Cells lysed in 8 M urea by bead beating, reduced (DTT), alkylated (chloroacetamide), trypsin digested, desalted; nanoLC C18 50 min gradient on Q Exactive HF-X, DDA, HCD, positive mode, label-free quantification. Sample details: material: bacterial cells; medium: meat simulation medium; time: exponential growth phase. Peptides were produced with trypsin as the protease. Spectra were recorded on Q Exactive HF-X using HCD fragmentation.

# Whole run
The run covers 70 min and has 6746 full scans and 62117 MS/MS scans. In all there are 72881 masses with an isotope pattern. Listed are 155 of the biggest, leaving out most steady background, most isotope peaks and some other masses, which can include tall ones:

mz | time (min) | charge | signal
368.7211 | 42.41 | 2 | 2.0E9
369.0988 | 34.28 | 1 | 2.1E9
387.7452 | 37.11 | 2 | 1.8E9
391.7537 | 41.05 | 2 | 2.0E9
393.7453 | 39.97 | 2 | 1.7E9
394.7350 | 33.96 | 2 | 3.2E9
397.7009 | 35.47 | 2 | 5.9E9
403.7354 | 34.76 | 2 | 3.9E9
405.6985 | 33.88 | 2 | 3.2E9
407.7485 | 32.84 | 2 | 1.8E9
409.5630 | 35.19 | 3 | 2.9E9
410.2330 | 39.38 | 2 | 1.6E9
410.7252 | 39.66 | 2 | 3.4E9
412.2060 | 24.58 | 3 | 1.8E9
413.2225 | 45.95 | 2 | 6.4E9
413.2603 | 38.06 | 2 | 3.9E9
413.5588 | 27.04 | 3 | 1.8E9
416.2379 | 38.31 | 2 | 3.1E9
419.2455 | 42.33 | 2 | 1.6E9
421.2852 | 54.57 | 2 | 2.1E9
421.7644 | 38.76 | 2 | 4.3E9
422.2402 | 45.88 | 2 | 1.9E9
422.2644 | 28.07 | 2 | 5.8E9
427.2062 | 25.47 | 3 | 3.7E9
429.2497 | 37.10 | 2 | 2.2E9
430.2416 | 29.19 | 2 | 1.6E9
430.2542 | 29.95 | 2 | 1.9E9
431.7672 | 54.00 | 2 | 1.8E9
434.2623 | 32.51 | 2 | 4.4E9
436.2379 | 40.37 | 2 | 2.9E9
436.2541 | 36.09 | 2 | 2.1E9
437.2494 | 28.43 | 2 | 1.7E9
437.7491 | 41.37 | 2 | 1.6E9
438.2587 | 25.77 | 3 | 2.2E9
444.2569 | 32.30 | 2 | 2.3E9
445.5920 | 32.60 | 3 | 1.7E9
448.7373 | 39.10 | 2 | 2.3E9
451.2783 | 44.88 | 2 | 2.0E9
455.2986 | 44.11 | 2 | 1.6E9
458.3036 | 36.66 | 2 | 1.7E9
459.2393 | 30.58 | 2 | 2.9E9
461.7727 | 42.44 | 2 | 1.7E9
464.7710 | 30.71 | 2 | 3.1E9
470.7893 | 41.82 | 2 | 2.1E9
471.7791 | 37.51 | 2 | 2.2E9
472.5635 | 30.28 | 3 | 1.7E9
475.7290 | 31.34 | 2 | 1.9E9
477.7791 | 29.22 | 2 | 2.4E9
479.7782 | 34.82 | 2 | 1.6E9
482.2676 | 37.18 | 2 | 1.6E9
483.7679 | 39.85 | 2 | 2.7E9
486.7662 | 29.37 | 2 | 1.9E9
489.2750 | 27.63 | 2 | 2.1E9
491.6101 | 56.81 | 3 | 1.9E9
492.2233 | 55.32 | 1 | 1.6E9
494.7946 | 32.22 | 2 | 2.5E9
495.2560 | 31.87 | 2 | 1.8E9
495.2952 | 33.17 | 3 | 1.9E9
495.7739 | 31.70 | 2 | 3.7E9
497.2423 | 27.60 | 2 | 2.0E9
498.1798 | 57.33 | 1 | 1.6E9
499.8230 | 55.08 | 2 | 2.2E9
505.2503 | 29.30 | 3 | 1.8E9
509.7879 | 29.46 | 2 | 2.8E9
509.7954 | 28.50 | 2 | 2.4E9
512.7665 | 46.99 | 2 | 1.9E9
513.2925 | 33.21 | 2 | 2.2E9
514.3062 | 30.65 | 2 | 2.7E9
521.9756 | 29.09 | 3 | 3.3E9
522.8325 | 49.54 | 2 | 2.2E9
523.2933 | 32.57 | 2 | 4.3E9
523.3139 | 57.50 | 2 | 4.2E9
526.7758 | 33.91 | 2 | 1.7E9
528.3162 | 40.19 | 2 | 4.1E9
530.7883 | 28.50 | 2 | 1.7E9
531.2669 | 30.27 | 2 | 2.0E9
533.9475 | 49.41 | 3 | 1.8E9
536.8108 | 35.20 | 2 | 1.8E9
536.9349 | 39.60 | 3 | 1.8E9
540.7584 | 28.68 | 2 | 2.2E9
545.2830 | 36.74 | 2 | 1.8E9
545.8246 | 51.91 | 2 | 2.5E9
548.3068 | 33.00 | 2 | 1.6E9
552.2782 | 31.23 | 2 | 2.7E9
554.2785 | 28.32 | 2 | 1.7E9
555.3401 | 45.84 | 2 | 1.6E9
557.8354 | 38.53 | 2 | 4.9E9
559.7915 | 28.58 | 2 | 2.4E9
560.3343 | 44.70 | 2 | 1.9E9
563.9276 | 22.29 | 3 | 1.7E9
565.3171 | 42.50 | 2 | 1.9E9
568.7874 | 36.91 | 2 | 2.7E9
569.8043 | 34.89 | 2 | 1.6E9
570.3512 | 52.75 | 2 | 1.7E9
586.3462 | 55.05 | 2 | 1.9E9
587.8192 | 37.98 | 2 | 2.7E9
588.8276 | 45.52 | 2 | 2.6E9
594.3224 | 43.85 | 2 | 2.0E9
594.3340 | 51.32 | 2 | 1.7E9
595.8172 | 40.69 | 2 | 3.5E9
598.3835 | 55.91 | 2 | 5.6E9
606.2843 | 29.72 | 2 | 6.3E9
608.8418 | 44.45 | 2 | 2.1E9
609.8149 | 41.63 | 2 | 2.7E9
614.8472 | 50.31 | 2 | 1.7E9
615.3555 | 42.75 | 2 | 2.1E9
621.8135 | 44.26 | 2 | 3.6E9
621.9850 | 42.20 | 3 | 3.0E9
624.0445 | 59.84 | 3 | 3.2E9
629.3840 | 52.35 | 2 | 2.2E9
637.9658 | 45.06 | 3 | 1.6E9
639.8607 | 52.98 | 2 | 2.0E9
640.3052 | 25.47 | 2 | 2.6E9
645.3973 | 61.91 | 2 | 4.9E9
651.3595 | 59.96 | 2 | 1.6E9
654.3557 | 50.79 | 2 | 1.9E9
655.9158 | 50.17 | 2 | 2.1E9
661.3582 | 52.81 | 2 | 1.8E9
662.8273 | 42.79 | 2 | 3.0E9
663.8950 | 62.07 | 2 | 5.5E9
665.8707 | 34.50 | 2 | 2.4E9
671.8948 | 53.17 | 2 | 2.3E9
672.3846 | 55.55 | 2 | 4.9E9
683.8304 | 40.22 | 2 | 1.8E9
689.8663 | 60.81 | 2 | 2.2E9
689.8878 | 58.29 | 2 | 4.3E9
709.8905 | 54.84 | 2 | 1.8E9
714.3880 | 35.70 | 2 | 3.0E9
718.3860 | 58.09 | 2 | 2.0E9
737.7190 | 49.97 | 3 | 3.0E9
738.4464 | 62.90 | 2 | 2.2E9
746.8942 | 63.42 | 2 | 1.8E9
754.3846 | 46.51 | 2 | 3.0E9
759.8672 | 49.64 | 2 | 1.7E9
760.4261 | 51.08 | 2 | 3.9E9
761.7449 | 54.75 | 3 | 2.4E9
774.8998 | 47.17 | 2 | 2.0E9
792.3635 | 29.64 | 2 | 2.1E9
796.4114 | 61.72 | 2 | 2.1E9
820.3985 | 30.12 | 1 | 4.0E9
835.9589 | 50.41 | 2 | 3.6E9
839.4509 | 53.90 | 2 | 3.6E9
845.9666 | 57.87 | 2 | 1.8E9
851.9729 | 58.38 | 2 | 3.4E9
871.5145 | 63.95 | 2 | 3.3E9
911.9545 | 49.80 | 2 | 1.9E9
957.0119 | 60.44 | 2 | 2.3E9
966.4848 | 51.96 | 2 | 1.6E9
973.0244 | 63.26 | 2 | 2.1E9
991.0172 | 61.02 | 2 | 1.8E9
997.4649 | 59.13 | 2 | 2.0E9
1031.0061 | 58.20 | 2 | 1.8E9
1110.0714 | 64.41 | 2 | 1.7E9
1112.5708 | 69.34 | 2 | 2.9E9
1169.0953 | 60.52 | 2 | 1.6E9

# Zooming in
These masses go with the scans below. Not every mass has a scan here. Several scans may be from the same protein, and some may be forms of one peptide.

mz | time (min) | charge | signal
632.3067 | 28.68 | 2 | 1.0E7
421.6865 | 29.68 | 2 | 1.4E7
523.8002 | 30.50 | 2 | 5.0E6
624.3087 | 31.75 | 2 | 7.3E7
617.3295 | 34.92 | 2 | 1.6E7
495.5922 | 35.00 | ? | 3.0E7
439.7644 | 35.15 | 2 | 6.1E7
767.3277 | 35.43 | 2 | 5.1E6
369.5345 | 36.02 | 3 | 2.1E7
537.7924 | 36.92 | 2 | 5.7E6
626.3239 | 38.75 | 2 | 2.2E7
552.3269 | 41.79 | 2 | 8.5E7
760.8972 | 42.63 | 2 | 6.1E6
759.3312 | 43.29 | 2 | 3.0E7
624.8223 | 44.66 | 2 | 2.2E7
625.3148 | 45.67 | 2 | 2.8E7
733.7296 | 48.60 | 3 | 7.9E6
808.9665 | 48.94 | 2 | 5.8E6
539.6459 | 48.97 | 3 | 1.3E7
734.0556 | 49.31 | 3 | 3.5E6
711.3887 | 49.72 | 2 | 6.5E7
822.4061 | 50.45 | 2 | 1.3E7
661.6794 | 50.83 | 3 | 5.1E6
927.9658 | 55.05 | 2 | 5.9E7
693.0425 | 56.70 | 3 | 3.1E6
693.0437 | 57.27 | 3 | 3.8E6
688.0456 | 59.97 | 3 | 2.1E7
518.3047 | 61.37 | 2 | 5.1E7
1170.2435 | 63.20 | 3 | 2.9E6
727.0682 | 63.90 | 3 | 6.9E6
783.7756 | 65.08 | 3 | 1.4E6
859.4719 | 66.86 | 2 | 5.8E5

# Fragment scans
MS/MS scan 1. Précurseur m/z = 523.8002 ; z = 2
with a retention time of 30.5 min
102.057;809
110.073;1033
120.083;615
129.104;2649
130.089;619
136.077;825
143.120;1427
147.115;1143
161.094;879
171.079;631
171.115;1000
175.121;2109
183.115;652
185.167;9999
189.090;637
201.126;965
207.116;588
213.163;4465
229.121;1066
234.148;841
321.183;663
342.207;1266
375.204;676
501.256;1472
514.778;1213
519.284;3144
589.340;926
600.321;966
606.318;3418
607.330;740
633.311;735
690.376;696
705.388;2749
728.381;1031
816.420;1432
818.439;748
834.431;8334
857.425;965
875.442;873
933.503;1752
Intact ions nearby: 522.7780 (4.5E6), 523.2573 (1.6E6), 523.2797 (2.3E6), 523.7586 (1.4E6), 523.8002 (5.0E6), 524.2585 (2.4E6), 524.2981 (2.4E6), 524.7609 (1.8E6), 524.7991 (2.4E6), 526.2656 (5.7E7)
Suggested sequence: IVEVSPTSSK [99%]
Protein: Cell shape-determining protein MreC (mreC, A0A5F0MS29)
Peak annotations: 147.115 = y1 | 234.148 = y2 | 321.183 = y3 | 519.284 = y5 | 606.318 = y6 | 705.388 = y7 | 834.431 = y8 | 933.503 = y9 | 213.163 = b2 | 342.207 = b3 | 129.104 = y1-H2O | 130.089 = y1-NH3 | 816.420 = y8-H2O | 185.167 = a2 | 161.094 = internal TS-CO | 171.079 = internal TS-H2O | 189.090 = internal TS | 201.126 = internal VE-CO | 229.121 = internal VE | 102.057 = imm(E)

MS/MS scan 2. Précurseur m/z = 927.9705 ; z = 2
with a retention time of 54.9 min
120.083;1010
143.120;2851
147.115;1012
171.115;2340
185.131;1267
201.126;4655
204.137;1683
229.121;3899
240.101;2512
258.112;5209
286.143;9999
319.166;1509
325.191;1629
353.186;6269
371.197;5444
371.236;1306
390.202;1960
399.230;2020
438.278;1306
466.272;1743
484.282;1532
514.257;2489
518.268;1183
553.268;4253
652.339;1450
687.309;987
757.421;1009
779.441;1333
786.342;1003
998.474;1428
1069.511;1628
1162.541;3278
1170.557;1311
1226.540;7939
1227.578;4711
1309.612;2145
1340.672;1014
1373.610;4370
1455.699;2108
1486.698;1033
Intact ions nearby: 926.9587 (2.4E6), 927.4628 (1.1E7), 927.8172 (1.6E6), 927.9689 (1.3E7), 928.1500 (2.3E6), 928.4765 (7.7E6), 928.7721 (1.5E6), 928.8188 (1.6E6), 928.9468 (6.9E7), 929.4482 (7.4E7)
Suggested sequence: AVTDADFNEIYQVELK [60%]
Protein: Thymidylate synthase (thyA, A0A5F0MC67), if the peptide is right
Peak annotations: 147.115 = y1 | 779.441 = y6 | 171.115 = b2 | 371.236 = y3-H2O | 143.120 = a2 | 120.083 = imm(F)

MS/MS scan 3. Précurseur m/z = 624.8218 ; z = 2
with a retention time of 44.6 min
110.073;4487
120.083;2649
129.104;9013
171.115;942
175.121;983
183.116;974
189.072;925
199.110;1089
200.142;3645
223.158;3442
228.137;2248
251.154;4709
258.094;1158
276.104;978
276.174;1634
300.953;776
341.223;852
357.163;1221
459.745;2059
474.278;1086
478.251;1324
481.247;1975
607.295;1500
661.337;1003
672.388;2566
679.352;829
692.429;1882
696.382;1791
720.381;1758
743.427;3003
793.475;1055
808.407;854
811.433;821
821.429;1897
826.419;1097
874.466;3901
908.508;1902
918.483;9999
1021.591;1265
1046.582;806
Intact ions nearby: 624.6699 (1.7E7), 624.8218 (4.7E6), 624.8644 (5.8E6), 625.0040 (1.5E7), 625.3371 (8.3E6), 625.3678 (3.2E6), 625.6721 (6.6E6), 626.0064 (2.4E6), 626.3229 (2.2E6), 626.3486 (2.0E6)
Suggested sequence: GMSVMAGNGLVGR [99%]
Protein: Cell shape-determining protein MreC (mreC, A0A5F0MS29)
Peak annotations: 175.121 = y1 | 672.388 = y7 | 743.427 = y8 | 874.466 = y9 | 189.072 = b2 | 276.104 = b3 | 258.094 = b3-H2O | 357.163 = b4-H2O
Likely also present: HLTEPTFKPTIEAMTR/3 at m/z 624.67, with 251.154 = b2 | 478.251 = y4 | 481.247 = b4 | 607.295 = y5 | 679.352 = b6 | 720.381 = y6 | 821.429 = y7 | 826.419 = b7 | 918.483 = y8 | 1046.582 = y9

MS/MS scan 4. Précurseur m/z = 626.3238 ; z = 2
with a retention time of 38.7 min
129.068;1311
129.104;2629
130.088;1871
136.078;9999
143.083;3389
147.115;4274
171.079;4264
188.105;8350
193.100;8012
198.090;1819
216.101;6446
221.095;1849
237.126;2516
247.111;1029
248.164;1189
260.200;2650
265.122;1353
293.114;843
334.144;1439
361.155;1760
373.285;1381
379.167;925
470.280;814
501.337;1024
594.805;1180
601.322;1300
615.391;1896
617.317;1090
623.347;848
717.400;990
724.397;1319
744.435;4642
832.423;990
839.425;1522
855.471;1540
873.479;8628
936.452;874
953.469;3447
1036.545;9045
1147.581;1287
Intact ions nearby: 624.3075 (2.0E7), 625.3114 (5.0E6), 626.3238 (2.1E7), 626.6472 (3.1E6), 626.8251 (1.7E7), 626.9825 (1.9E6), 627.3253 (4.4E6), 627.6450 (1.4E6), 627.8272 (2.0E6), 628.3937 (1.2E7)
Suggested sequence: NTYEENQLLK [99%]
Protein: Cell shape-determining protein MreC (mreC, A0A5F0MS29)
Peak annotations: 147.115 = y1 | 260.200 = y2 | 373.285 = y3 | 615.391 = y5 | 744.435 = y6 | 873.479 = y7 | 1036.545 = y8 | 216.101 = b2 | 379.167 = b3 | 129.104 = y1-H2O | 130.088 = y1-NH3 | 855.471 = y7-H2O | 198.090 = b2-H2O | 361.155 = b3-H2O | 188.105 = a2 | 617.317 = prec-H2O++ | 237.126 = internal TY-CO | 247.111 = internal TY-H2O | 265.122 = internal TY | 136.078 = imm(Y)
Likely also present: RLEAMQESTDSEVQVR/3 at m/z 626.65, with 470.280 = b4 | 601.322 = b5 | 717.400 = y6 | 832.423 = y7

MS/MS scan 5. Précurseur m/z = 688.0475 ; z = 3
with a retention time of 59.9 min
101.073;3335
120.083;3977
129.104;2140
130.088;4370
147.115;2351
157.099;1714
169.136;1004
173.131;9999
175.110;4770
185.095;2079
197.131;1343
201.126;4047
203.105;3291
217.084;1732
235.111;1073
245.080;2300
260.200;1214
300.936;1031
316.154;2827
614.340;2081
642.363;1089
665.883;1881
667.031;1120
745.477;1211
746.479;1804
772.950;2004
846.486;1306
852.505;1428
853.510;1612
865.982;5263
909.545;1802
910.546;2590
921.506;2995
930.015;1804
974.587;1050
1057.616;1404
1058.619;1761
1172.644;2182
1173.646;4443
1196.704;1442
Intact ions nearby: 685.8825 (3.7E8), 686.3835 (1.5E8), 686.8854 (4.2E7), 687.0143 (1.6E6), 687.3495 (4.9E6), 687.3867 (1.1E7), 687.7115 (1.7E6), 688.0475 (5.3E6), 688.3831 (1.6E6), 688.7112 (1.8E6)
Suggested sequence: TTQGETIDQLKDVIQMIK at M+1 [90%]
Protein: Thymidylate synthase (thyA, A0A5F0MC67)
Peak annotations: 147.115 = y1 | 260.200 = y2 | 846.486 = y7 | 974.587 = y8 | 665.883 = y11++ | 772.950 = y13++ | 865.982 = y15++ | 930.015 = y16++ | 203.105 = b2 | 129.104 = y1-H2O | 130.088 = y1-NH3 | 921.506 = y16-NH3++ | 185.095 = b2-H2O | 175.110 = a2 | 101.073 = imm(Q)

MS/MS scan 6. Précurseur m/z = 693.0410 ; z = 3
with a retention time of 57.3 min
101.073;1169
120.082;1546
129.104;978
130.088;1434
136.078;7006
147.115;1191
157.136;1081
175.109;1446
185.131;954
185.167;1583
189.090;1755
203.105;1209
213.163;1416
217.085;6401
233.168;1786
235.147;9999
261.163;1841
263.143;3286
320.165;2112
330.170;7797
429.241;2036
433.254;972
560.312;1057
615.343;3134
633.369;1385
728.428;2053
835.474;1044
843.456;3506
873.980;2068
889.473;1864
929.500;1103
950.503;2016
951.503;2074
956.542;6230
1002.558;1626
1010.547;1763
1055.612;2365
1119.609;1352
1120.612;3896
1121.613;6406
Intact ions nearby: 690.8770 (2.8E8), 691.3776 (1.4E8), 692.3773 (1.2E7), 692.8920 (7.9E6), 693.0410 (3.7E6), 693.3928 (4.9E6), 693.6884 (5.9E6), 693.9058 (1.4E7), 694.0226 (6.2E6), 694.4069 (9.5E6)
Suggested sequence: TTQGETIDQLKDVIQM[Oxidation]IK [60%]
Protein: Thymidylate synthase (thyA, A0A5F0MC67), if the peptide is right
Peak annotations: 147.115 = y1 | 873.980 = y15++ | 203.105 = b2 | 130.088 = y1-NH3 | 929.500 = y16-NH3++ | 175.109 = a2

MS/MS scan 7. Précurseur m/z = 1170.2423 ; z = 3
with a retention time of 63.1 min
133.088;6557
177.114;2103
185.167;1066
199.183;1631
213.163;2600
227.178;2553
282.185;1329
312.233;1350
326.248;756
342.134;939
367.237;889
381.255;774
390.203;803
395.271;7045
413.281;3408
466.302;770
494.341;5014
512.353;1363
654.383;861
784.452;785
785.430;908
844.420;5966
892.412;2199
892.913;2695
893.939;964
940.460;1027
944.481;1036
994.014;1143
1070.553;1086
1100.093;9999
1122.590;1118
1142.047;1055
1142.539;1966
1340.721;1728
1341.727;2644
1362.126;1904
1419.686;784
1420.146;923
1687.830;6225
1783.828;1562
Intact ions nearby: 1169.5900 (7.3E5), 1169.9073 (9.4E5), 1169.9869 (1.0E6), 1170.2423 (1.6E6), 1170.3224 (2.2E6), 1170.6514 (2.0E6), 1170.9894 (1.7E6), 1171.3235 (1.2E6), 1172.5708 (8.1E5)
Suggested sequence: LIVSAWNPEDVPSMALPPC[Carbamidomethyl]HSMFQFYVADGK at M+2 [50%]; or LIVSAWN[Deamidated]PEDVPSMALPPC[Carbamidomethyl]HSMFQFYVADGK at M+1 [10%]
Protein: Thymidylate synthase (thyA, A0A5F0MC67), if the peptide is right
Peak annotations under the best match: 390.203 = y4 | 1783.828 = y15 | 892.412 = y15++ | 1142.047 = y20++ | 1362.126 = y24++ | 227.178 = b2 | 326.248 = b3 | 413.281 = b4 | 784.452 = b7 | 395.271 = b4-H2O | 1419.686 = b25-NH3++ | 199.183 = a2 | 282.185 = internal ALP | 342.134 = internal PED | 892.913 = y15++ iso1 | 1142.539 = y20++ iso1

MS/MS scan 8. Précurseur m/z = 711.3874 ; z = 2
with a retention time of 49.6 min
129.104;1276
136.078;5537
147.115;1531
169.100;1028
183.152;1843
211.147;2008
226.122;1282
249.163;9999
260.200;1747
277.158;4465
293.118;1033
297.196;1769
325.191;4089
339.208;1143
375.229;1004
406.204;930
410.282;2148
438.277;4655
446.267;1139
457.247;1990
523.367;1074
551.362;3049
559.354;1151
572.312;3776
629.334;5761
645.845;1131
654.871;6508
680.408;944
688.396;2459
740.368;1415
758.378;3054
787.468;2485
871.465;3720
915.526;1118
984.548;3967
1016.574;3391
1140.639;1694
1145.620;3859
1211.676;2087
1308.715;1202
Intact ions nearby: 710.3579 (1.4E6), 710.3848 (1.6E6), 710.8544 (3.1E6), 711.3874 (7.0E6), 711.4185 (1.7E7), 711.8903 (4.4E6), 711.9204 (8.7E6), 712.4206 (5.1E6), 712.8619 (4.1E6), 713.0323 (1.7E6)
Suggested sequence: LYETQVELADLK [99%]
Protein: Cell shape-determining protein MreC (mreC, A0A5F0MS29)
Peak annotations: 147.115 = y1 | 260.200 = y2 | 375.229 = y3 | 446.267 = y4 | 559.354 = y5 | 688.396 = y6 | 787.468 = y7 | 915.526 = y8 | 1016.574 = y9 | 1145.620 = y10 | 277.158 = b2 | 406.204 = b3 | 129.104 = y1-H2O | 645.845 = y11-H2O++ | 249.163 = a2 | 293.118 = internal YE | 136.078 = imm(Y)

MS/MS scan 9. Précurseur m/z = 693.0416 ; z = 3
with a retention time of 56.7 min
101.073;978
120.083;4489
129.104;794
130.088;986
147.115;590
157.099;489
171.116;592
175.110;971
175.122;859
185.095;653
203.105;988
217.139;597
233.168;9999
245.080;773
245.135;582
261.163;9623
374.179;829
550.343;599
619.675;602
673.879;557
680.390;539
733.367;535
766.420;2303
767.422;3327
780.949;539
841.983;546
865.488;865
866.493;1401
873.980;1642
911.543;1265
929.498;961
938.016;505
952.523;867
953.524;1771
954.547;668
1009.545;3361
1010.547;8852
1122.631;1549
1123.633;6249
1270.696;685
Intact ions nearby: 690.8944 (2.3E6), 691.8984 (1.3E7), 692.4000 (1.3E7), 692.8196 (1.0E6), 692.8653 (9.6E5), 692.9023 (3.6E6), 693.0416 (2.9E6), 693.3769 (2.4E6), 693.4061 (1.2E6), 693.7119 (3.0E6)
Suggested sequence: TTQGETIDQLKDVIQM[Oxidation]IK [90%]
Protein: Thymidylate synthase (thyA, A0A5F0MC67)
Peak annotations: 147.115 = y1 | 673.879 = y11++ | 780.949 = y13++ | 873.980 = y15++ | 938.016 = y16++ | 203.105 = b2 | 129.104 = y1-H2O | 130.088 = y1-NH3 | 841.983 = y15-CH4SO++ | 929.498 = y16-NH3++ | 185.095 = b2-H2O | 175.110 = a2 | 101.073 = imm(Q)
Likely also present: IFIGSVSEYVIR/2 at m/z 691.90, with 175.122 = y1 | 261.163 = b2 | 550.343 = y4 | 766.420 = y6 | 865.488 = y7 | 952.523 = y8 | 1009.545 = y9 | 1122.631 = y10

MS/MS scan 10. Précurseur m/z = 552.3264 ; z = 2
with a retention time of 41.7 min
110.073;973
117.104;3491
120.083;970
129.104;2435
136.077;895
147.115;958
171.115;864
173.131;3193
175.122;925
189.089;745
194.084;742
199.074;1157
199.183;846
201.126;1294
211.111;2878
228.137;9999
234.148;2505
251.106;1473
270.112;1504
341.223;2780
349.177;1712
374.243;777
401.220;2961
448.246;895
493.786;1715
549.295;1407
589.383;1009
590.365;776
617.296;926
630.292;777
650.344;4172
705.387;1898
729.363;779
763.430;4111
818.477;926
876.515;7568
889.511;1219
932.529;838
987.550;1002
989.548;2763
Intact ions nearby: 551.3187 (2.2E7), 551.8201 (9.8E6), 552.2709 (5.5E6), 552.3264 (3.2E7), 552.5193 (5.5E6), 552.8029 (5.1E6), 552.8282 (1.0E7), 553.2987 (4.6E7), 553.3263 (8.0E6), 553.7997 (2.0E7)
Suggested sequence: VQLITTVDSK [99%]
Protein: Cell shape-determining protein MreC (mreC, A0A5F0MS29)
Peak annotations: 147.115 = y1 | 234.148 = y2 | 349.177 = y3 | 448.246 = y4 | 549.295 = y5 | 650.344 = y6 | 763.430 = y7 | 876.515 = y8 | 228.137 = b2 | 341.223 = b3 | 129.104 = y1-H2O | 987.550 = y9-NH3 | 493.786 = y9-H2O++ | 211.111 = b2-NH3 | 173.131 = internal TV-CO | 201.126 = internal TV

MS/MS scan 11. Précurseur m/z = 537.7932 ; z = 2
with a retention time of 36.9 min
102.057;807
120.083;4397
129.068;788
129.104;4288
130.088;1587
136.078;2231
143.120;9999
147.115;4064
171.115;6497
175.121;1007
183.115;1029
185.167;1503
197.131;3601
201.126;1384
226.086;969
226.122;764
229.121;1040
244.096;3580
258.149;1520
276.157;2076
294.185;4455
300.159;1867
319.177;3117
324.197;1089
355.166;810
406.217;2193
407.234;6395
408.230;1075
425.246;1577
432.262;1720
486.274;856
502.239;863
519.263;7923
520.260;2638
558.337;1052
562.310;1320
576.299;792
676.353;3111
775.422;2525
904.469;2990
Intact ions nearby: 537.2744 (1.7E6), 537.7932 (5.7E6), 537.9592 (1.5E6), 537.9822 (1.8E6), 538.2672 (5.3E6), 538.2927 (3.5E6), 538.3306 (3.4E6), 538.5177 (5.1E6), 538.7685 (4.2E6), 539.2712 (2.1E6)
Suggested sequence: AVEVNGVC[Carbamidomethyl]VK [99%]
Protein: Pseudouridine synthase (CKN69_13120, A0A2R8A1X3)
Peak annotations: 147.115 = y1 | 406.217 = y3 | 562.310 = y5 | 676.353 = y6 | 775.422 = y7 | 904.469 = y8 | 171.115 = b2 | 300.159 = b3 | 129.104 = y1-H2O | 130.088 = y1-NH3 | 143.120 = a2 | 102.057 = imm(E)

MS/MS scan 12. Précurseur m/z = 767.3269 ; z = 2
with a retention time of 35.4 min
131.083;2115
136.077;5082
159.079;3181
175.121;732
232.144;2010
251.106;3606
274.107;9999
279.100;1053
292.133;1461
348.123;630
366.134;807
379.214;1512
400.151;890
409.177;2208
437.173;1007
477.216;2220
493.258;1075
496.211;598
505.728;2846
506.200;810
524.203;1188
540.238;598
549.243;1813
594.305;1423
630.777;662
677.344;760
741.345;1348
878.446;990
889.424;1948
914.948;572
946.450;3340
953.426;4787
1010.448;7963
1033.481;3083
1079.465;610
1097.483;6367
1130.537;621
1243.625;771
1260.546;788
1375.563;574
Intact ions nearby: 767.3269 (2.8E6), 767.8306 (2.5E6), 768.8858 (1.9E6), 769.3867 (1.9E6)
Suggested sequence: SADYSGPDM[Oxidation]TNFGR [99%]
Protein: Thymidylate synthase (thyA, A0A5F0MC67)
Peak annotations: 175.121 = y1 | 232.144 = y2 | 379.214 = y3 | 493.258 = y4 | 594.305 = y5 | 741.345 = y6 | 953.426 = y8 | 477.216 = y8++ | 1010.448 = y9 | 505.728 = y9++ | 1097.483 = y10 | 549.243 = y10++ | 1260.546 = y11 | 630.777 = y11++ | 1375.563 = y12 | 159.079 = b2 | 274.107 = b3 | 437.173 = b4 | 524.203 = b5 | 677.344 = y6-CH4SO | 889.424 = y8-CH4SO | 946.450 = y9-CH4SO | 1033.481 = y10-CH4SO | 1079.465 = y10-H2O | 540.238 = y10-H2O++ | 506.200 = b5-H2O | 131.083 = a2 | 409.177 = a4 | 496.211 = a5 | 251.106 = internal YS | 279.100 = internal DY | 348.123 = internal DYS-H2O | 366.134 = internal DYS | 136.077 = imm(Y)

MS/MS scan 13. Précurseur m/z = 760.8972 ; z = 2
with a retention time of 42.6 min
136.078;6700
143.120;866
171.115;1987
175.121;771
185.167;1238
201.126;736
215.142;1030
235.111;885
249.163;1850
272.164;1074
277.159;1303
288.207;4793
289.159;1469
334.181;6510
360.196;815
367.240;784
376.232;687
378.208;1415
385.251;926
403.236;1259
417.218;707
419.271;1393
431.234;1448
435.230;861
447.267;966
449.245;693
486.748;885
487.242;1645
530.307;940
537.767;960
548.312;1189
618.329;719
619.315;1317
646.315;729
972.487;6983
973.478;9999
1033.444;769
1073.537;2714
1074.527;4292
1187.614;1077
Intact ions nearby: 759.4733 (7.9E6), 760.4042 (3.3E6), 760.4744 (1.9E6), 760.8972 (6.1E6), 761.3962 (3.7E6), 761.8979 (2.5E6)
Suggested sequence: VAYITPAADTN[Deamidated]DIR [98%]
Protein: Cell shape-determining protein MreC (mreC, A0A5F0MS29)
Peak annotations: 175.121 = y1 | 288.207 = y2 | 403.236 = y3 | 619.315 = y5 | 973.478 = y9 | 487.242 = y9++ | 1074.527 = y10 | 537.767 = y10++ | 1187.614 = y11 | 171.115 = b2 | 334.181 = b3 | 447.267 = b4 | 548.312 = b5 | 530.307 = b5-H2O | 143.120 = a2 | 419.271 = a4 | 215.142 = internal IT | 235.111 = internal AY | 249.163 = internal YI-CO | 277.159 = internal YI | 360.196 = internal YIT-H2O | 378.208 = internal YIT | 449.245 = internal AYIT | 136.078 = imm(Y)

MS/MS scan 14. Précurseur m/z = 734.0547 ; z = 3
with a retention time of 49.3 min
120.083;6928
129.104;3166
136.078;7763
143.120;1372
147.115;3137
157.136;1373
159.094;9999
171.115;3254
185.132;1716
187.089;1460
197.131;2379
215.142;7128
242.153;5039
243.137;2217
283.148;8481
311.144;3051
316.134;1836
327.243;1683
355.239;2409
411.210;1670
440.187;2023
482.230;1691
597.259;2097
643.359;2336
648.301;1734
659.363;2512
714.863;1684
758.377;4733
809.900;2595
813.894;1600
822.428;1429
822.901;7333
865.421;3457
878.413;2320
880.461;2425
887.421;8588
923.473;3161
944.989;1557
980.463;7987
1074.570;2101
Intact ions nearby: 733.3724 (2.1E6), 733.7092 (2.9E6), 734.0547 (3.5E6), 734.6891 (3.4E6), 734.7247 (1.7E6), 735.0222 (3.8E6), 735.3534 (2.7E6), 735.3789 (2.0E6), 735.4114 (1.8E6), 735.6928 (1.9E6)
Suggested sequence: VAALVQSESGQIHGIIN[Deamidated]GYDK [90%]
Protein: Cell shape-determining protein MreC (mreC, A0A5F0MS29)
Peak annotations: 147.115 = y1 | 482.230 = y4 | 597.259 = y5 | 880.461 = y8 | 809.900 = y15++ | 923.473 = y17++ | 171.115 = b2 | 242.153 = b3 | 355.239 = b4 | 129.104 = y1-H2O | 865.421 = y16-NH3++ | 143.120 = a2 | 327.243 = a4 | 136.078 = imm(Y)

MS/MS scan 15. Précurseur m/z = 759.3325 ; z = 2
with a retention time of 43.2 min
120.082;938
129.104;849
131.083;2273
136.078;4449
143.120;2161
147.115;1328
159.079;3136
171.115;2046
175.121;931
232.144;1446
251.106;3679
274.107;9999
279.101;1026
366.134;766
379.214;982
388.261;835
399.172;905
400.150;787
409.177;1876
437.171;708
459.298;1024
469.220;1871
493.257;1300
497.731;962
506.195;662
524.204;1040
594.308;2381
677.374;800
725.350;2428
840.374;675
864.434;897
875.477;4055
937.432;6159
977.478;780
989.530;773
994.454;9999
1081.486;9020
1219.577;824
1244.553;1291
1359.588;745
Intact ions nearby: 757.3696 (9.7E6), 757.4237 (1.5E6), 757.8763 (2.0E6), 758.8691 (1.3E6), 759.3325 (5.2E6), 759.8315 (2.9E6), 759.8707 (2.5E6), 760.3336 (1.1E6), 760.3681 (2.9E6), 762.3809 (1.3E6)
Compared with scan 12, the neutral mass is about 15.99 Da lighter. Shared peaks include that scan's b3, b4, b5, y1, y2, y3, y4 and y5. Shifted by that mass, divided by the ion's charge: scan 12's y6 to 725.350, y8 to 937.432, y8++ to 469.220, y9 to 994.454, y9++ to 497.731.
Suggested sequence: SADYSGPDMTNFGR [99%]
Protein: Thymidylate synthase (thyA, A0A5F0MC67)
Peak annotations: 175.121 = y1 | 232.144 = y2 | 379.214 = y3 | 493.257 = y4 | 594.308 = y5 | 725.350 = y6 | 840.374 = y7 | 937.432 = y8 | 469.220 = y8++ | 994.454 = y9 | 497.731 = y9++ | 1081.486 = y10 | 1244.553 = y11 | 1359.588 = y12 | 159.079 = b2 | 274.107 = b3 | 437.171 = b4 | 524.204 = b5 | 506.195 = b5-H2O | 131.083 = a2 | 409.177 = a4 | 251.106 = internal YS | 279.101 = internal DY | 366.134 = internal DYS | 120.082 = imm(F) | 136.078 = imm(Y)
Likely also present: GLEDDNPTSMALQK/2 at m/z 759.87, with 147.115 = y1 | 171.115 = b2 | 388.261 = y3 | 459.298 = y4 | 677.374 = y6 | 875.477 = y8 | 1219.577 = y11

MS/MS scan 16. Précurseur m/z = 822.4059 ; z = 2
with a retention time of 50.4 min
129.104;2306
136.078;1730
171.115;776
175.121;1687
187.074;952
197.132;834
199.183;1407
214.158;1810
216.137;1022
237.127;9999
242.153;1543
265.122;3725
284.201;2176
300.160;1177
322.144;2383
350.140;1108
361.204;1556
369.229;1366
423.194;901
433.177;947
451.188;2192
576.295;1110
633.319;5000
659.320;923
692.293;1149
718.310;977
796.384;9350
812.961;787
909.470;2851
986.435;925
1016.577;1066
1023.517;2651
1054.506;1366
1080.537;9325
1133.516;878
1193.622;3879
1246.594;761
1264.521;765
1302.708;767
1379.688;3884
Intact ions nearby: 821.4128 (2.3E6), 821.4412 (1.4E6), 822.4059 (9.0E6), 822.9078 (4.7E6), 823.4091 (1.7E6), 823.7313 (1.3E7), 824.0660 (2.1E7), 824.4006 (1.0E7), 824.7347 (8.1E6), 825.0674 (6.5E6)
Suggested sequence: TYGELGNIYGSQWR [99%]
Protein: Thymidylate synthase (thyA, A0A5F0MC67)
Peak annotations: 175.121 = y1 | 361.204 = y2 | 576.295 = y4 | 633.319 = y5 | 796.384 = y6 | 909.470 = y7 | 1023.517 = y8 | 1080.537 = y9 | 1193.622 = y10 | 1379.688 = y12 | 265.122 = b2 | 322.144 = b3 | 451.188 = b4 | 433.177 = b4-H2O | 718.310 = b7-NH3 | 237.127 = a2 | 423.194 = a4 | 171.115 = internal LG | 187.074 = internal GE | 300.160 = internal GEL | 350.140 = internal YGE | 136.078 = imm(Y)

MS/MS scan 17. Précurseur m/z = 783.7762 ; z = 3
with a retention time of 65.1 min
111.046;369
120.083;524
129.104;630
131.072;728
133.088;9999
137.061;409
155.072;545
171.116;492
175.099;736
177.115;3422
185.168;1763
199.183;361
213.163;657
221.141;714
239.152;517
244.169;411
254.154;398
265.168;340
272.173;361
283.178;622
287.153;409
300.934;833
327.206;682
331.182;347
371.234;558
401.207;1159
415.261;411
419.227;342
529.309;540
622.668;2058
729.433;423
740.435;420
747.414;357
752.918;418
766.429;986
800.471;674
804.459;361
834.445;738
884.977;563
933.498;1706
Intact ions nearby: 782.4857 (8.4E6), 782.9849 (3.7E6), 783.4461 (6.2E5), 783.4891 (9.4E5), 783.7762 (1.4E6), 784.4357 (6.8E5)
Suggested sequence: DTEGLLILTNDGVLAHELLSPK at M+1 [30%]; or SLITELAYLKDKEINTDNLR [5%]
Protein: Pseudouridine synthase (CKN69_13120, A0A2R8A1X3), if the peptide is right
Peak annotations under the best match: 244.169 = y2 | 747.414 = y14++

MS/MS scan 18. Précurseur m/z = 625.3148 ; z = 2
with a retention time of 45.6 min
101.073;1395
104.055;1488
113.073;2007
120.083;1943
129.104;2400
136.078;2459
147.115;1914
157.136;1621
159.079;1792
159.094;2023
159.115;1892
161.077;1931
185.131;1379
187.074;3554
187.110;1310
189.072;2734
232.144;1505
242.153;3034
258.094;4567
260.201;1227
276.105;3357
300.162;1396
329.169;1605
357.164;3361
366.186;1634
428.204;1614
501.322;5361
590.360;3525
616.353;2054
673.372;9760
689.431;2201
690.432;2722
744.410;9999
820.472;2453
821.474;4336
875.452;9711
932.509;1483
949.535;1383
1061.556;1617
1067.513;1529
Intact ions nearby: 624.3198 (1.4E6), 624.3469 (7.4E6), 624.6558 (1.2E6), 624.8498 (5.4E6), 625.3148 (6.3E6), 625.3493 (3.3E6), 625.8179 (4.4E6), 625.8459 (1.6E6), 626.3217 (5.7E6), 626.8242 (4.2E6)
Compared with scan 3, the neutral mass is about 0.99 Da heavier. The peaks in common include scan 3's b2 and b3. Shifted by that mass: scan 3's y7 to 673.372, y8 to 744.410, y9 to 875.452.
Suggested sequence: GMSVMAGN[Deamidated]GLVGR [99%]
Protein: Cell shape-determining protein MreC (mreC, A0A5F0MS29)
Peak annotations: 232.144 = y2 | 501.322 = y5 | 616.353 = y6 | 673.372 = y7 | 744.410 = y8 | 875.452 = y9 | 1061.556 = y11 | 189.072 = b2 | 276.105 = b3 | 300.162 = y6-NH3++ | 258.094 = b3-H2O | 357.164 = b4-H2O | 161.077 = a2 | 159.115 = internal SV-CO | 187.110 = internal SV | 104.055 = imm(M)

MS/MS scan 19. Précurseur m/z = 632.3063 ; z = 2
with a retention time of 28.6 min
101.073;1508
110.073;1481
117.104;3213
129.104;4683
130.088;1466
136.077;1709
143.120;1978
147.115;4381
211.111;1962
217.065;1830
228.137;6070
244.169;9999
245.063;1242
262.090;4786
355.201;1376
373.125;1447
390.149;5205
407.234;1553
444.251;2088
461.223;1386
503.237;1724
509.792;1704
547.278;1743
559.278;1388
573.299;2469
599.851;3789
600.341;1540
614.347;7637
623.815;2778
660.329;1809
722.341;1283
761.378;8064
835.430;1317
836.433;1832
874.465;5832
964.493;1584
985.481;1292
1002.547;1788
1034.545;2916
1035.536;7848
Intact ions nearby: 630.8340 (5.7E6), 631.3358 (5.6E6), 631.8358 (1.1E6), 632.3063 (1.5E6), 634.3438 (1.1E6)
Suggested sequence: M[Oxidation]NQITTDAEPK [99%]
Protein: Cell shape-determining protein MreC (mreC, A0A5F0MS29)
Peak annotations: 147.115 = y1 | 244.169 = y2 | 444.251 = y4 | 559.278 = y5 | 660.329 = y6 | 761.378 = y7 | 874.465 = y8 | 262.090 = b2 | 390.149 = b3 | 503.237 = b4 | 129.104 = y1-H2O | 130.088 = y1-NH3 | 355.201 = y3-H2O | 245.063 = b2-NH3 | 373.125 = b3-NH3 | 101.073 = imm(Q)

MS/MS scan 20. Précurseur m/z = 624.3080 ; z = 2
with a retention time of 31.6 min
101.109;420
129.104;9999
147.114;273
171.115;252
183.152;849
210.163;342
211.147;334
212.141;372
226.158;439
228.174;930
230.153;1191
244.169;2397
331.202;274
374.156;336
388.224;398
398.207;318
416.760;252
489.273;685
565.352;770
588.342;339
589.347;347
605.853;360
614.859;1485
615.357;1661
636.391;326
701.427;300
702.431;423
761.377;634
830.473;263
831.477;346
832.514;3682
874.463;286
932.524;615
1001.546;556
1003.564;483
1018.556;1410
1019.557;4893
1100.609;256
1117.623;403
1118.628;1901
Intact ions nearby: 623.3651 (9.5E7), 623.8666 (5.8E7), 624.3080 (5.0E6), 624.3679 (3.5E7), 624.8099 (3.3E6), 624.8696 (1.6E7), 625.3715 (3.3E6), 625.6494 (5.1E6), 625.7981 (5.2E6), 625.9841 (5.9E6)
Against scan 19, the neutral mass is about 16.00 Da lighter. The peaks in common include scan 19's y1, y2, y7 and y8. Moved by the same mass: scan 19's b3 to 374.156.
Suggested sequence: MNQITTDAEPK [90%]
Protein: Cell shape-determining protein MreC (mreC, A0A5F0MS29)
Peak annotations: 147.114 = y1 | 244.169 = y2 | 761.377 = y7 | 874.463 = y8 | 374.156 = b3 | 129.104 = y1-H2O | 226.158 = y2-H2O | 101.109 = imm(K)
Likely also present: KVSTELVTGSPK/2 at m/z 623.36, with 228.174 = b2 | 331.202 = y3 | 388.224 = y4 | 489.273 = y5 | 588.342 = y6 | 701.427 = y7 | 830.473 = y8 | 1018.556 = y10 | 1117.623 = y11

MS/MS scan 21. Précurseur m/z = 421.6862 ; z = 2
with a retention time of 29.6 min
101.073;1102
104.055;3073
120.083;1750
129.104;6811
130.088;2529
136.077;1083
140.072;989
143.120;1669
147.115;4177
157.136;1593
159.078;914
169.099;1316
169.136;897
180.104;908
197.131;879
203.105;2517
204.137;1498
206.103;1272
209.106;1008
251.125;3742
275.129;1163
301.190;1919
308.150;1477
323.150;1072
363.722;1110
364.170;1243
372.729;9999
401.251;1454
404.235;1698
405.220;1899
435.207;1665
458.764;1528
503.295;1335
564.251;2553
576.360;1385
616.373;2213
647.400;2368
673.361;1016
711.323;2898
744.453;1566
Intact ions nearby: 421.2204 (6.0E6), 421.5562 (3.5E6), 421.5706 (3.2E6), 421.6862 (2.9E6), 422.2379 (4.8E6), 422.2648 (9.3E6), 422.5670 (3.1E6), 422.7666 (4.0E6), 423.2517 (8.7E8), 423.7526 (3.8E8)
Suggested sequence: MFEAC[Carbamidomethyl]GK [99%]
Protein: Pseudouridine synthase (CKN69_13120, A0A2R8A1X3)
Peak annotations: 147.115 = y1 | 204.137 = y2 | 364.170 = y3 | 435.207 = y4 | 564.251 = y5 | 711.323 = y6 | 129.104 = y1-H2O | 130.088 = y1-NH3 | 251.125 = a2 | 104.055 = imm(M) | 120.083 = imm(F)

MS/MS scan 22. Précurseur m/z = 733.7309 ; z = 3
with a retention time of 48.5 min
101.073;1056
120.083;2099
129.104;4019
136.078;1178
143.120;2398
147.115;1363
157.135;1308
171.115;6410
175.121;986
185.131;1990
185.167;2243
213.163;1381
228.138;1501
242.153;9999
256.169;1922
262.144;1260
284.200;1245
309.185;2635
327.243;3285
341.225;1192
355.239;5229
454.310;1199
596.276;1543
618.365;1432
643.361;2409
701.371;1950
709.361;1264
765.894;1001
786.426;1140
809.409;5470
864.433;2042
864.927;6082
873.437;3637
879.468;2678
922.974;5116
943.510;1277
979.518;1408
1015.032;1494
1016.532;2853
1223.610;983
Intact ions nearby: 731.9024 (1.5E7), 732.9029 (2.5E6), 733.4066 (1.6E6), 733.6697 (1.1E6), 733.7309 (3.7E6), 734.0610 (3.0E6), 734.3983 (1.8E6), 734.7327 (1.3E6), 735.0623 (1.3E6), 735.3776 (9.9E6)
Compared with scan 14, the neutral mass is about 0.97 Da lighter. The peaks in common include scan 14's b2, b3, b4 and y1. Shifted by that mass, divided by the ion's charge: that scan's y5 to 596.276, y15++ to 809.409, y17++ to 922.974.
Suggested sequence: VAALVQSESGQIHGIINGYDK [99%]
Protein: Cell shape-determining protein MreC (mreC, A0A5F0MS29)
Peak annotations: 147.115 = y1 | 262.144 = y2 | 596.276 = y5 | 709.361 = y6 | 879.468 = y8 | 1016.532 = y9 | 701.371 = y13++ | 765.894 = y14++ | 809.409 = y15++ | 873.437 = y16++ | 922.974 = y17++ | 979.518 = y18++ | 1015.032 = y19++ | 171.115 = b2 | 242.153 = b3 | 355.239 = b4 | 454.310 = b5 | 129.104 = y1-H2O | 864.433 = y16-H2O++ | 864.927 = y16-NH3++ | 143.120 = a2 | 327.243 = a4 | 157.135 = internal AL-CO | 185.131 = internal AL | 185.167 = internal LV-CO | 213.163 = internal LV | 228.138 = internal VQ | 256.169 = internal AAL | 284.200 = internal ALV | 341.225 = internal LVQ | 101.073 = imm(Q) | 136.078 = imm(Y)

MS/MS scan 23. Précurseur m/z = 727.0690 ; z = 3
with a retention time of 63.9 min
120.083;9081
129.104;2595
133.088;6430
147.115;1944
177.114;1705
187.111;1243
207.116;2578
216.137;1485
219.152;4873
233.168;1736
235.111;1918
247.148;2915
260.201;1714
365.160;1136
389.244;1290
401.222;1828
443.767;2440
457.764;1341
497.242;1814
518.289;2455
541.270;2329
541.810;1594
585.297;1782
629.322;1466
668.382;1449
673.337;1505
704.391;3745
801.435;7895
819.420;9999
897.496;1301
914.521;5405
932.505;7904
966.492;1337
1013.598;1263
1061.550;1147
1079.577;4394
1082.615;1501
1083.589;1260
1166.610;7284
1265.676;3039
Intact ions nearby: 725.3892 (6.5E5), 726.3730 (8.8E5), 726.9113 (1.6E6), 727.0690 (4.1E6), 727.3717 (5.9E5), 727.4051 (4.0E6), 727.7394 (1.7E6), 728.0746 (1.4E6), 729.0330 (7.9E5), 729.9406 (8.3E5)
Suggested sequence: VFSKPANGIVSFIDSVEELK [99%]
Protein: Cell shape-determining protein MreC (mreC, A0A5F0MS29)
Peak annotations: 147.115 = y1 | 260.201 = y2 | 389.244 = y3 | 518.289 = y4 | 704.391 = y6 | 819.420 = y7 | 932.505 = y8 | 1079.577 = y9 | 1166.610 = y10 | 1265.676 = y11 | 247.148 = b2 | 801.435 = b8 | 401.222 = b8++ | 914.521 = b9 | 457.764 = b9++ | 1013.598 = b10 | 129.104 = y1-H2O | 897.496 = b9-NH3 | 1082.615 = b11-H2O | 1083.589 = b11-NH3 | 541.810 = b11-H2O++ | 219.152 = a2 | 187.111 = internal VS | 207.116 = internal FS-CO | 216.137 = internal SK | 235.111 = internal FS | 120.083 = imm(F)

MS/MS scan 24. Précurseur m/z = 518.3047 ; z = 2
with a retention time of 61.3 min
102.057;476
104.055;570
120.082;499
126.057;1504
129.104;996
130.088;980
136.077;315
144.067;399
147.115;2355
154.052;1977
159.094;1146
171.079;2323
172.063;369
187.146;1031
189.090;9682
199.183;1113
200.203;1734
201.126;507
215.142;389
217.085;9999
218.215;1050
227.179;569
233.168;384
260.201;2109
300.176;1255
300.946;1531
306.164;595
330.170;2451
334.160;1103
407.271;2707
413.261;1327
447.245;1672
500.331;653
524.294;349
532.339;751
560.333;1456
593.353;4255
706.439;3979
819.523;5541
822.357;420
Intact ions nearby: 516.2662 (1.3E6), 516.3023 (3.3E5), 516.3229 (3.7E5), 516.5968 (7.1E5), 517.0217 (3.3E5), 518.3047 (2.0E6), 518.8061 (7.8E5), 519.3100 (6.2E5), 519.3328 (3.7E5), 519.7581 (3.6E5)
Suggested sequence: SELLWFIK [85%]; or SELLWFLK [15%]
Protein: Thymidylate synthase (thyA, A0A5F0MC67)
Peak annotations under the best match: 147.115 = y1 | 260.201 = y2 | 407.271 = y3 | 593.353 = y4 | 706.439 = y5 | 819.523 = y6 | 217.085 = b2 | 330.170 = b3 | 129.104 = y1-H2O | 130.088 = y1-NH3 | 189.090 = a2 | 199.183 = internal LL-CO | 227.179 = internal LL | 300.176 = internal LW | 306.164 = internal WF-CO | 334.160 = internal WF | 413.261 = internal LLW | 447.245 = internal LWF | 560.333 = internal LLWF | 102.057 = imm(E) | 120.082 = imm(F) | 159.094 = imm(W)

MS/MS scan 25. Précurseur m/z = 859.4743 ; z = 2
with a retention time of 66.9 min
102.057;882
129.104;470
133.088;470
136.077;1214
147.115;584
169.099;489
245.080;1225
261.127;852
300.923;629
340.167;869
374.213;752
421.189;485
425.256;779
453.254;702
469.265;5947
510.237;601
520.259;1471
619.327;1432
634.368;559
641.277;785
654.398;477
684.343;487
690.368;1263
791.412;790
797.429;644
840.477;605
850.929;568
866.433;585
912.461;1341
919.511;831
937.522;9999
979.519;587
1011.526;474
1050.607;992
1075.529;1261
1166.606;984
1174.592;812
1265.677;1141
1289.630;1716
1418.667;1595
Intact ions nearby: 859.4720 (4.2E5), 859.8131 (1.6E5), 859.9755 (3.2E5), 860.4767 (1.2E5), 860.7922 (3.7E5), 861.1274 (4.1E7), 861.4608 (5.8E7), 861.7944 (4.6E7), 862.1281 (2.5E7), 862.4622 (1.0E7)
Compared with scan 23, this peptide measures about 461.25 Da lighter. Recurring here: scan 23's y1, y10 and y11.
Suggested sequence: PANGIVSFIDSVEELK [75%]
Protein: Cell shape-determining protein MreC (mreC, A0A5F0MS29), if the peptide is right
Peak annotations: 147.115 = y1 | 1166.606 = y10 | 1265.677 = y11 | 169.099 = b2 | 340.167 = b4 | 453.254 = b5 | 129.104 = y1-H2O | 425.256 = a5 | 102.057 = imm(E)

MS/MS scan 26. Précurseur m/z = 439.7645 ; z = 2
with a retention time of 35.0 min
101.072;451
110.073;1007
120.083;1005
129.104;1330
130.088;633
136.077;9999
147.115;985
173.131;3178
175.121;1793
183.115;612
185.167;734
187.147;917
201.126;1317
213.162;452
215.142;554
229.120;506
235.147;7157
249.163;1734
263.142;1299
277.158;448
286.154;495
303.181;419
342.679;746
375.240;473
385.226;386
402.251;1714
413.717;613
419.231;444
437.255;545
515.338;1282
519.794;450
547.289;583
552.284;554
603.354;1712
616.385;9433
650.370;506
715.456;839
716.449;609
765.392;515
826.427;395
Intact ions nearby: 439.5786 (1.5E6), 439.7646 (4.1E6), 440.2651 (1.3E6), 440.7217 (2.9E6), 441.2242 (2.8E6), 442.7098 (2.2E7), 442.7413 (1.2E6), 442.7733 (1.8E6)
Suggested sequence: YVTIVQR [99%]
Protein: Cell shape-determining protein MreC (mreC, A0A5F0MS29)
Peak annotations: 175.121 = y1 | 303.181 = y2 | 402.251 = y3 | 515.338 = y4 | 616.385 = y5 | 715.456 = y6 | 263.142 = b2 | 286.154 = y2-NH3 | 385.226 = y3-NH3 | 235.147 = a2 | 173.131 = internal VT-CO | 183.115 = internal VT-H2O | 185.167 = internal IV-CO | 187.147 = internal TI-CO | 201.126 = internal VT | 213.162 = internal IV | 215.142 = internal TI | 101.072 = imm(Q) | 136.077 = imm(Y)

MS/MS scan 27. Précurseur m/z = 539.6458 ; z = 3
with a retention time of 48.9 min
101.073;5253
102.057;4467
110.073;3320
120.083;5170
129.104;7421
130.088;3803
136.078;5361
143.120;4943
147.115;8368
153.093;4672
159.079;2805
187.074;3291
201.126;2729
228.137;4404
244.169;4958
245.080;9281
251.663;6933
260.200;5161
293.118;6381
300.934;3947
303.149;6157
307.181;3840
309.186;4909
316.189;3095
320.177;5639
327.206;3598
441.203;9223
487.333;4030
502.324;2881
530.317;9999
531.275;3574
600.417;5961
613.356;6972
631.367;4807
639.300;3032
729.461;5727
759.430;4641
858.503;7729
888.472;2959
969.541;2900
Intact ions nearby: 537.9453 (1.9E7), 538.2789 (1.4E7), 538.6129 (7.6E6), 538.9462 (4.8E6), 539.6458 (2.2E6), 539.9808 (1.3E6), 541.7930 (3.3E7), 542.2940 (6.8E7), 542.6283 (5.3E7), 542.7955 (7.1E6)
Suggested sequence: YRPLTQEELNLLK [99%]
Protein: Pseudouridine synthase (CKN69_13120, A0A2R8A1X3)
Peak annotations: 147.115 = y1 | 260.200 = y2 | 487.333 = y4 | 244.169 = y4++ | 600.417 = y5 | 729.461 = y6 | 858.503 = y7 | 320.177 = b2 | 530.317 = b4 | 631.367 = b5 | 316.189 = b5++ | 759.430 = b6 | 888.472 = b7 | 129.104 = y1-H2O | 130.088 = y1-NH3 | 969.541 = y8-NH3 | 303.149 = b2-NH3 | 613.356 = b5-H2O | 307.181 = b5-H2O++ | 502.324 = a4 | 228.137 = internal LN | 101.073 = imm(Q) | 102.057 = imm(E) | 136.078 = imm(Y)

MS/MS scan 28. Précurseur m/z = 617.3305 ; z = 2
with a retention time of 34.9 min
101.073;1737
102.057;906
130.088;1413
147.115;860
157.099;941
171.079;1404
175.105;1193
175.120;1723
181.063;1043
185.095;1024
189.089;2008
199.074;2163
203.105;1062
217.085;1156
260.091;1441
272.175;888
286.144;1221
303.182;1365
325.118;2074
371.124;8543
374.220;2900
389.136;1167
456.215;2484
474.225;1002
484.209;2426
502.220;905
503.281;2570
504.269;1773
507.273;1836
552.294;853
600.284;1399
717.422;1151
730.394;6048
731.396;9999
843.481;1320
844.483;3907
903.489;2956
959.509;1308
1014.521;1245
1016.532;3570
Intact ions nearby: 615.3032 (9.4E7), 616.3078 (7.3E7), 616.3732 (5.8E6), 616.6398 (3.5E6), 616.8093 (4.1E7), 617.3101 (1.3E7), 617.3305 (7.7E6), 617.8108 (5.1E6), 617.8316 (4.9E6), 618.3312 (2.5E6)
Suggested sequence: TTQGETIDQLK [99%]
Protein: Thymidylate synthase (thyA, A0A5F0MC67)
Peak annotations: 147.115 = y1 | 717.422 = y6 | 903.489 = y8 | 203.105 = b2 | 130.088 = y1-NH3 | 1014.521 = y9-NH3 | 507.273 = y9-H2O++ | 185.095 = b2-H2O | 101.073 = imm(Q) | 102.057 = imm(E)
Likely also present: ESGDLINEAQR/2 at m/z 616.31, with 175.120 = y1 | 217.085 = b2 | 303.182 = y2 | 374.220 = y3 | 389.136 = b4 | 502.220 = b5 | 730.394 = y6 | 843.481 = y7

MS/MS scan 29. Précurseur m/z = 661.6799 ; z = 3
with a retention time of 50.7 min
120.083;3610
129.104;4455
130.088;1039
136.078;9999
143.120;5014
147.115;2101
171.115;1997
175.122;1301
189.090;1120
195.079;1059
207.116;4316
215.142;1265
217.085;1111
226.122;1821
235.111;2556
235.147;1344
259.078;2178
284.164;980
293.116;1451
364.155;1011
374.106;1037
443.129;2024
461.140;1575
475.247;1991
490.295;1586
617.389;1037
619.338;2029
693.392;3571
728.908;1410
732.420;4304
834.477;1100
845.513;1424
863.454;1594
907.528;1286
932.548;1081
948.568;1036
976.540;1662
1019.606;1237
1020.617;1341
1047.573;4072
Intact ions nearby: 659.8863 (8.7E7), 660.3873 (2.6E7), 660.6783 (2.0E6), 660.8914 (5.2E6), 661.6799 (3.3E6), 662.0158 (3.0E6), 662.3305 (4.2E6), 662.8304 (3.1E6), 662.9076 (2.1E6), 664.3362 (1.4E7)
Suggested sequence: YAYEAPQLALMDSNLKR [90%]
Protein: Formate acetyltransferase (pflB, A0A2R8A076)
Peak annotations: 175.122 = y1 | 863.454 = y7 | 976.540 = y8 | 1047.573 = y9 | 693.392 = y12++ | 728.908 = y13++ | 235.111 = b2 | 207.116 = a2 | 364.155 = internal AYE | 136.078 = imm(Y)

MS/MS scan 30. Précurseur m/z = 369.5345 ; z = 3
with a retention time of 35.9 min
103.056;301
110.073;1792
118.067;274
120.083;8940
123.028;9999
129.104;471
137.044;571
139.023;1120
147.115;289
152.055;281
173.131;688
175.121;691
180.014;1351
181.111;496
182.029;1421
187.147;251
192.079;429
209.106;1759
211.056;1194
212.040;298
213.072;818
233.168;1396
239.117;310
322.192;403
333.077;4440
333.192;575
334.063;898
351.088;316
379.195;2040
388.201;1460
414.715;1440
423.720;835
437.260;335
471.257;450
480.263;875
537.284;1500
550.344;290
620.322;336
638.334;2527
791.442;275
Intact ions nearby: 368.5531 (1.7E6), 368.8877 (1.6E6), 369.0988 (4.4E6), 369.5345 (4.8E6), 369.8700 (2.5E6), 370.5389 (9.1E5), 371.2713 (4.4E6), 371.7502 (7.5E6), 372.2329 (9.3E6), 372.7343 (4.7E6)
Suggested sequence: FLAHTGFGTR [99%]
Protein: Pseudouridine synthase (CKN69_13120, A0A2R8A1X3)
Peak annotations: 175.121 = y1 | 333.192 = y3 | 480.263 = y4 | 537.284 = y5 | 638.334 = y6 | 388.201 = y7++ | 423.720 = y8++ | 620.322 = y6-H2O | 379.195 = y7-H2O++ | 414.715 = y8-H2O++ | 471.257 = y9-H2O++ | 233.168 = a2 | 181.111 = internal AH-CO | 209.106 = internal AH | 239.117 = internal HT | 322.192 = internal LAH | 110.073 = imm(H) | 120.083 = imm(F)

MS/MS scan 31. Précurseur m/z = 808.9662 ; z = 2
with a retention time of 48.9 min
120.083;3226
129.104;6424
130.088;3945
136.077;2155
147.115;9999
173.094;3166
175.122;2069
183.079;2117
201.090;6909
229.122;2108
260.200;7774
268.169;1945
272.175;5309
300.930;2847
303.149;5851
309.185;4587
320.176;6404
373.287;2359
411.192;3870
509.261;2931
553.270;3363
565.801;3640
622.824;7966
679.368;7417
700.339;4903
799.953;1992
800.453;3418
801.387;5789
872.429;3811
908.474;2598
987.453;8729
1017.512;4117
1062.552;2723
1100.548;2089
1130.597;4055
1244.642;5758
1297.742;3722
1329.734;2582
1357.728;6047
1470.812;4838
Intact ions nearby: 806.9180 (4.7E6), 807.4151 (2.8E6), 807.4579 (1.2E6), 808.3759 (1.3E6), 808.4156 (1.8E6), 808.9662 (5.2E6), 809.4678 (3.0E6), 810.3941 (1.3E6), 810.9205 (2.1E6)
The same neutral mass as scan 27, at another charge and at about the same time. Shared peaks include that scan's b2, y1 and y2.
Suggested sequence: YRPLTQEELNLLK [99%]
Protein: Pseudouridine synthase (CKN69_13120, A0A2R8A1X3)
Peak annotations: 147.115 = y1 | 260.200 = y2 | 373.287 = y3 | 1297.742 = y11 | 320.176 = b2 | 1017.512 = b8 | 509.261 = b8++ | 1130.597 = b9 | 565.801 = b9++ | 1244.642 = b10 | 622.824 = b10++ | 1357.728 = b11 | 679.368 = b11++ | 1470.812 = b12 | 129.104 = y1-H2O | 130.088 = y1-NH3 | 303.149 = b2-NH3 | 1329.734 = a11 | 799.953 = prec-H2O++ | 800.453 = prec-NH3++ | 136.077 = imm(Y)

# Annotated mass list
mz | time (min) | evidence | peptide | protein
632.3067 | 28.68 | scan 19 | M[Oxidation]NQITTDAEPK | mreC
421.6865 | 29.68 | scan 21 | MFEAC[Carbamidomethyl]GK | Pseudouridine synthase (A0A2R8A1X3)
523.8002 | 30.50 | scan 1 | IVEVSPTSSK | mreC
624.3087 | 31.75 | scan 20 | MNQITTDAEPK | mreC
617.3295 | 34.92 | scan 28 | TTQGETIDQLK | thyA
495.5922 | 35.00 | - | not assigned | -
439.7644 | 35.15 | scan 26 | YVTIVQR | mreC
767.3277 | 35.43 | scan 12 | SADYSGPDM[Oxidation]TNFGR | thyA
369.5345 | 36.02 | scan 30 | FLAHTGFGTR | Pseudouridine synthase (A0A2R8A1X3)
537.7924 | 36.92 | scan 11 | AVEVNGVC[Carbamidomethyl]VK | Pseudouridine synthase (A0A2R8A1X3)
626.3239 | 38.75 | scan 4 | NTYEENQLLK | mreC
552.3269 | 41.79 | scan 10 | VQLITTVDSK | mreC
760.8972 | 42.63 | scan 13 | VAYITPAADTN[Deamidated]DIR | mreC
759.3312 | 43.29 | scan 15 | SADYSGPDMTNFGR | thyA
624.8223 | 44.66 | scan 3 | GMSVMAGNGLVGR | mreC
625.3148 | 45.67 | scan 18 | GMSVMAGN[Deamidated]GLVGR | mreC
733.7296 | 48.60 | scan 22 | VAALVQSESGQIHGIINGYDK | mreC
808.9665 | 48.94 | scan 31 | YRPLTQEELNLLK | Pseudouridine synthase (A0A2R8A1X3)
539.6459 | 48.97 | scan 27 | YRPLTQEELNLLK | Pseudouridine synthase (A0A2R8A1X3)
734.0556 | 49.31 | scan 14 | VAALVQSESGQIHGIIN[Deamidated]GYDK | mreC
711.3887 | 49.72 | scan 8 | LYETQVELADLK | mreC
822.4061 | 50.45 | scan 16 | TYGELGNIYGSQWR | thyA
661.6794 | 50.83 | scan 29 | YAYEAPQLALMDSNLKR | pflB
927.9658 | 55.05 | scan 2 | AVTDADFNEIYQVELK (uncertain) | thyA, if the peptide is right
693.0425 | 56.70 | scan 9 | TTQGETIDQLKDVIQM[Oxidation]IK | thyA
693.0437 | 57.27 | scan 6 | TTQGETIDQLKDVIQM[Oxidation]IK (uncertain) | thyA, if the peptide is right
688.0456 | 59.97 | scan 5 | TTQGETIDQLKDVIQMIK at M+1 | thyA
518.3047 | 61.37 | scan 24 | SELLWFIK | thyA
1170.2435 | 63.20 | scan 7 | LIVSAWNPEDVPSMALPPC[Carbamidomethyl]HSMFQFYVADGK at M+2 (only a guess) | thyA, if the peptide is right
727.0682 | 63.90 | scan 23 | VFSKPANGIVSFIDSVEELK | mreC
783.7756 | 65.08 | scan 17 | DTEGLLILTNDGVLAHELLSPK at M+1 (only a guess) | Pseudouridine synthase (A0A2R8A1X3), if the peptide is right
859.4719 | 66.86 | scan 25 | PANGIVSFIDSVEELK (uncertain) | mreC, if the peptide is right

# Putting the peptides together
- Scans 1, 3, 4, 8, 10, 13, 14, 18, 19, 20, 22, 23 and 26: 10 peptides of Cell shape-determining protein MreC (mreC, A0A5F0MS29). These scans cover residues 51-80, 86-97, 148-180, 184-204, 211-221 and 257-277 of its 283 residues. Scan 25 may belong here too.
- Scans 5, 9, 12, 15, 16, 24 and 28: 5 peptides of Thymidylate synthase (thyA, A0A5F0MC67). These scans cover residues 58-65, 92-105, 137-150 and 154-171 of its 315 residues. Scans 2, 6 and 7 may belong here too.
- Scans 11, 21, 27, 30 and 31: 4 peptides of Pseudouridine synthase (CKN69_13120, A0A2R8A1X3). These scans cover residues 6-15, 26-35, 195-201 and 225-237 of its 240 residues. Scan 17 may belong here too.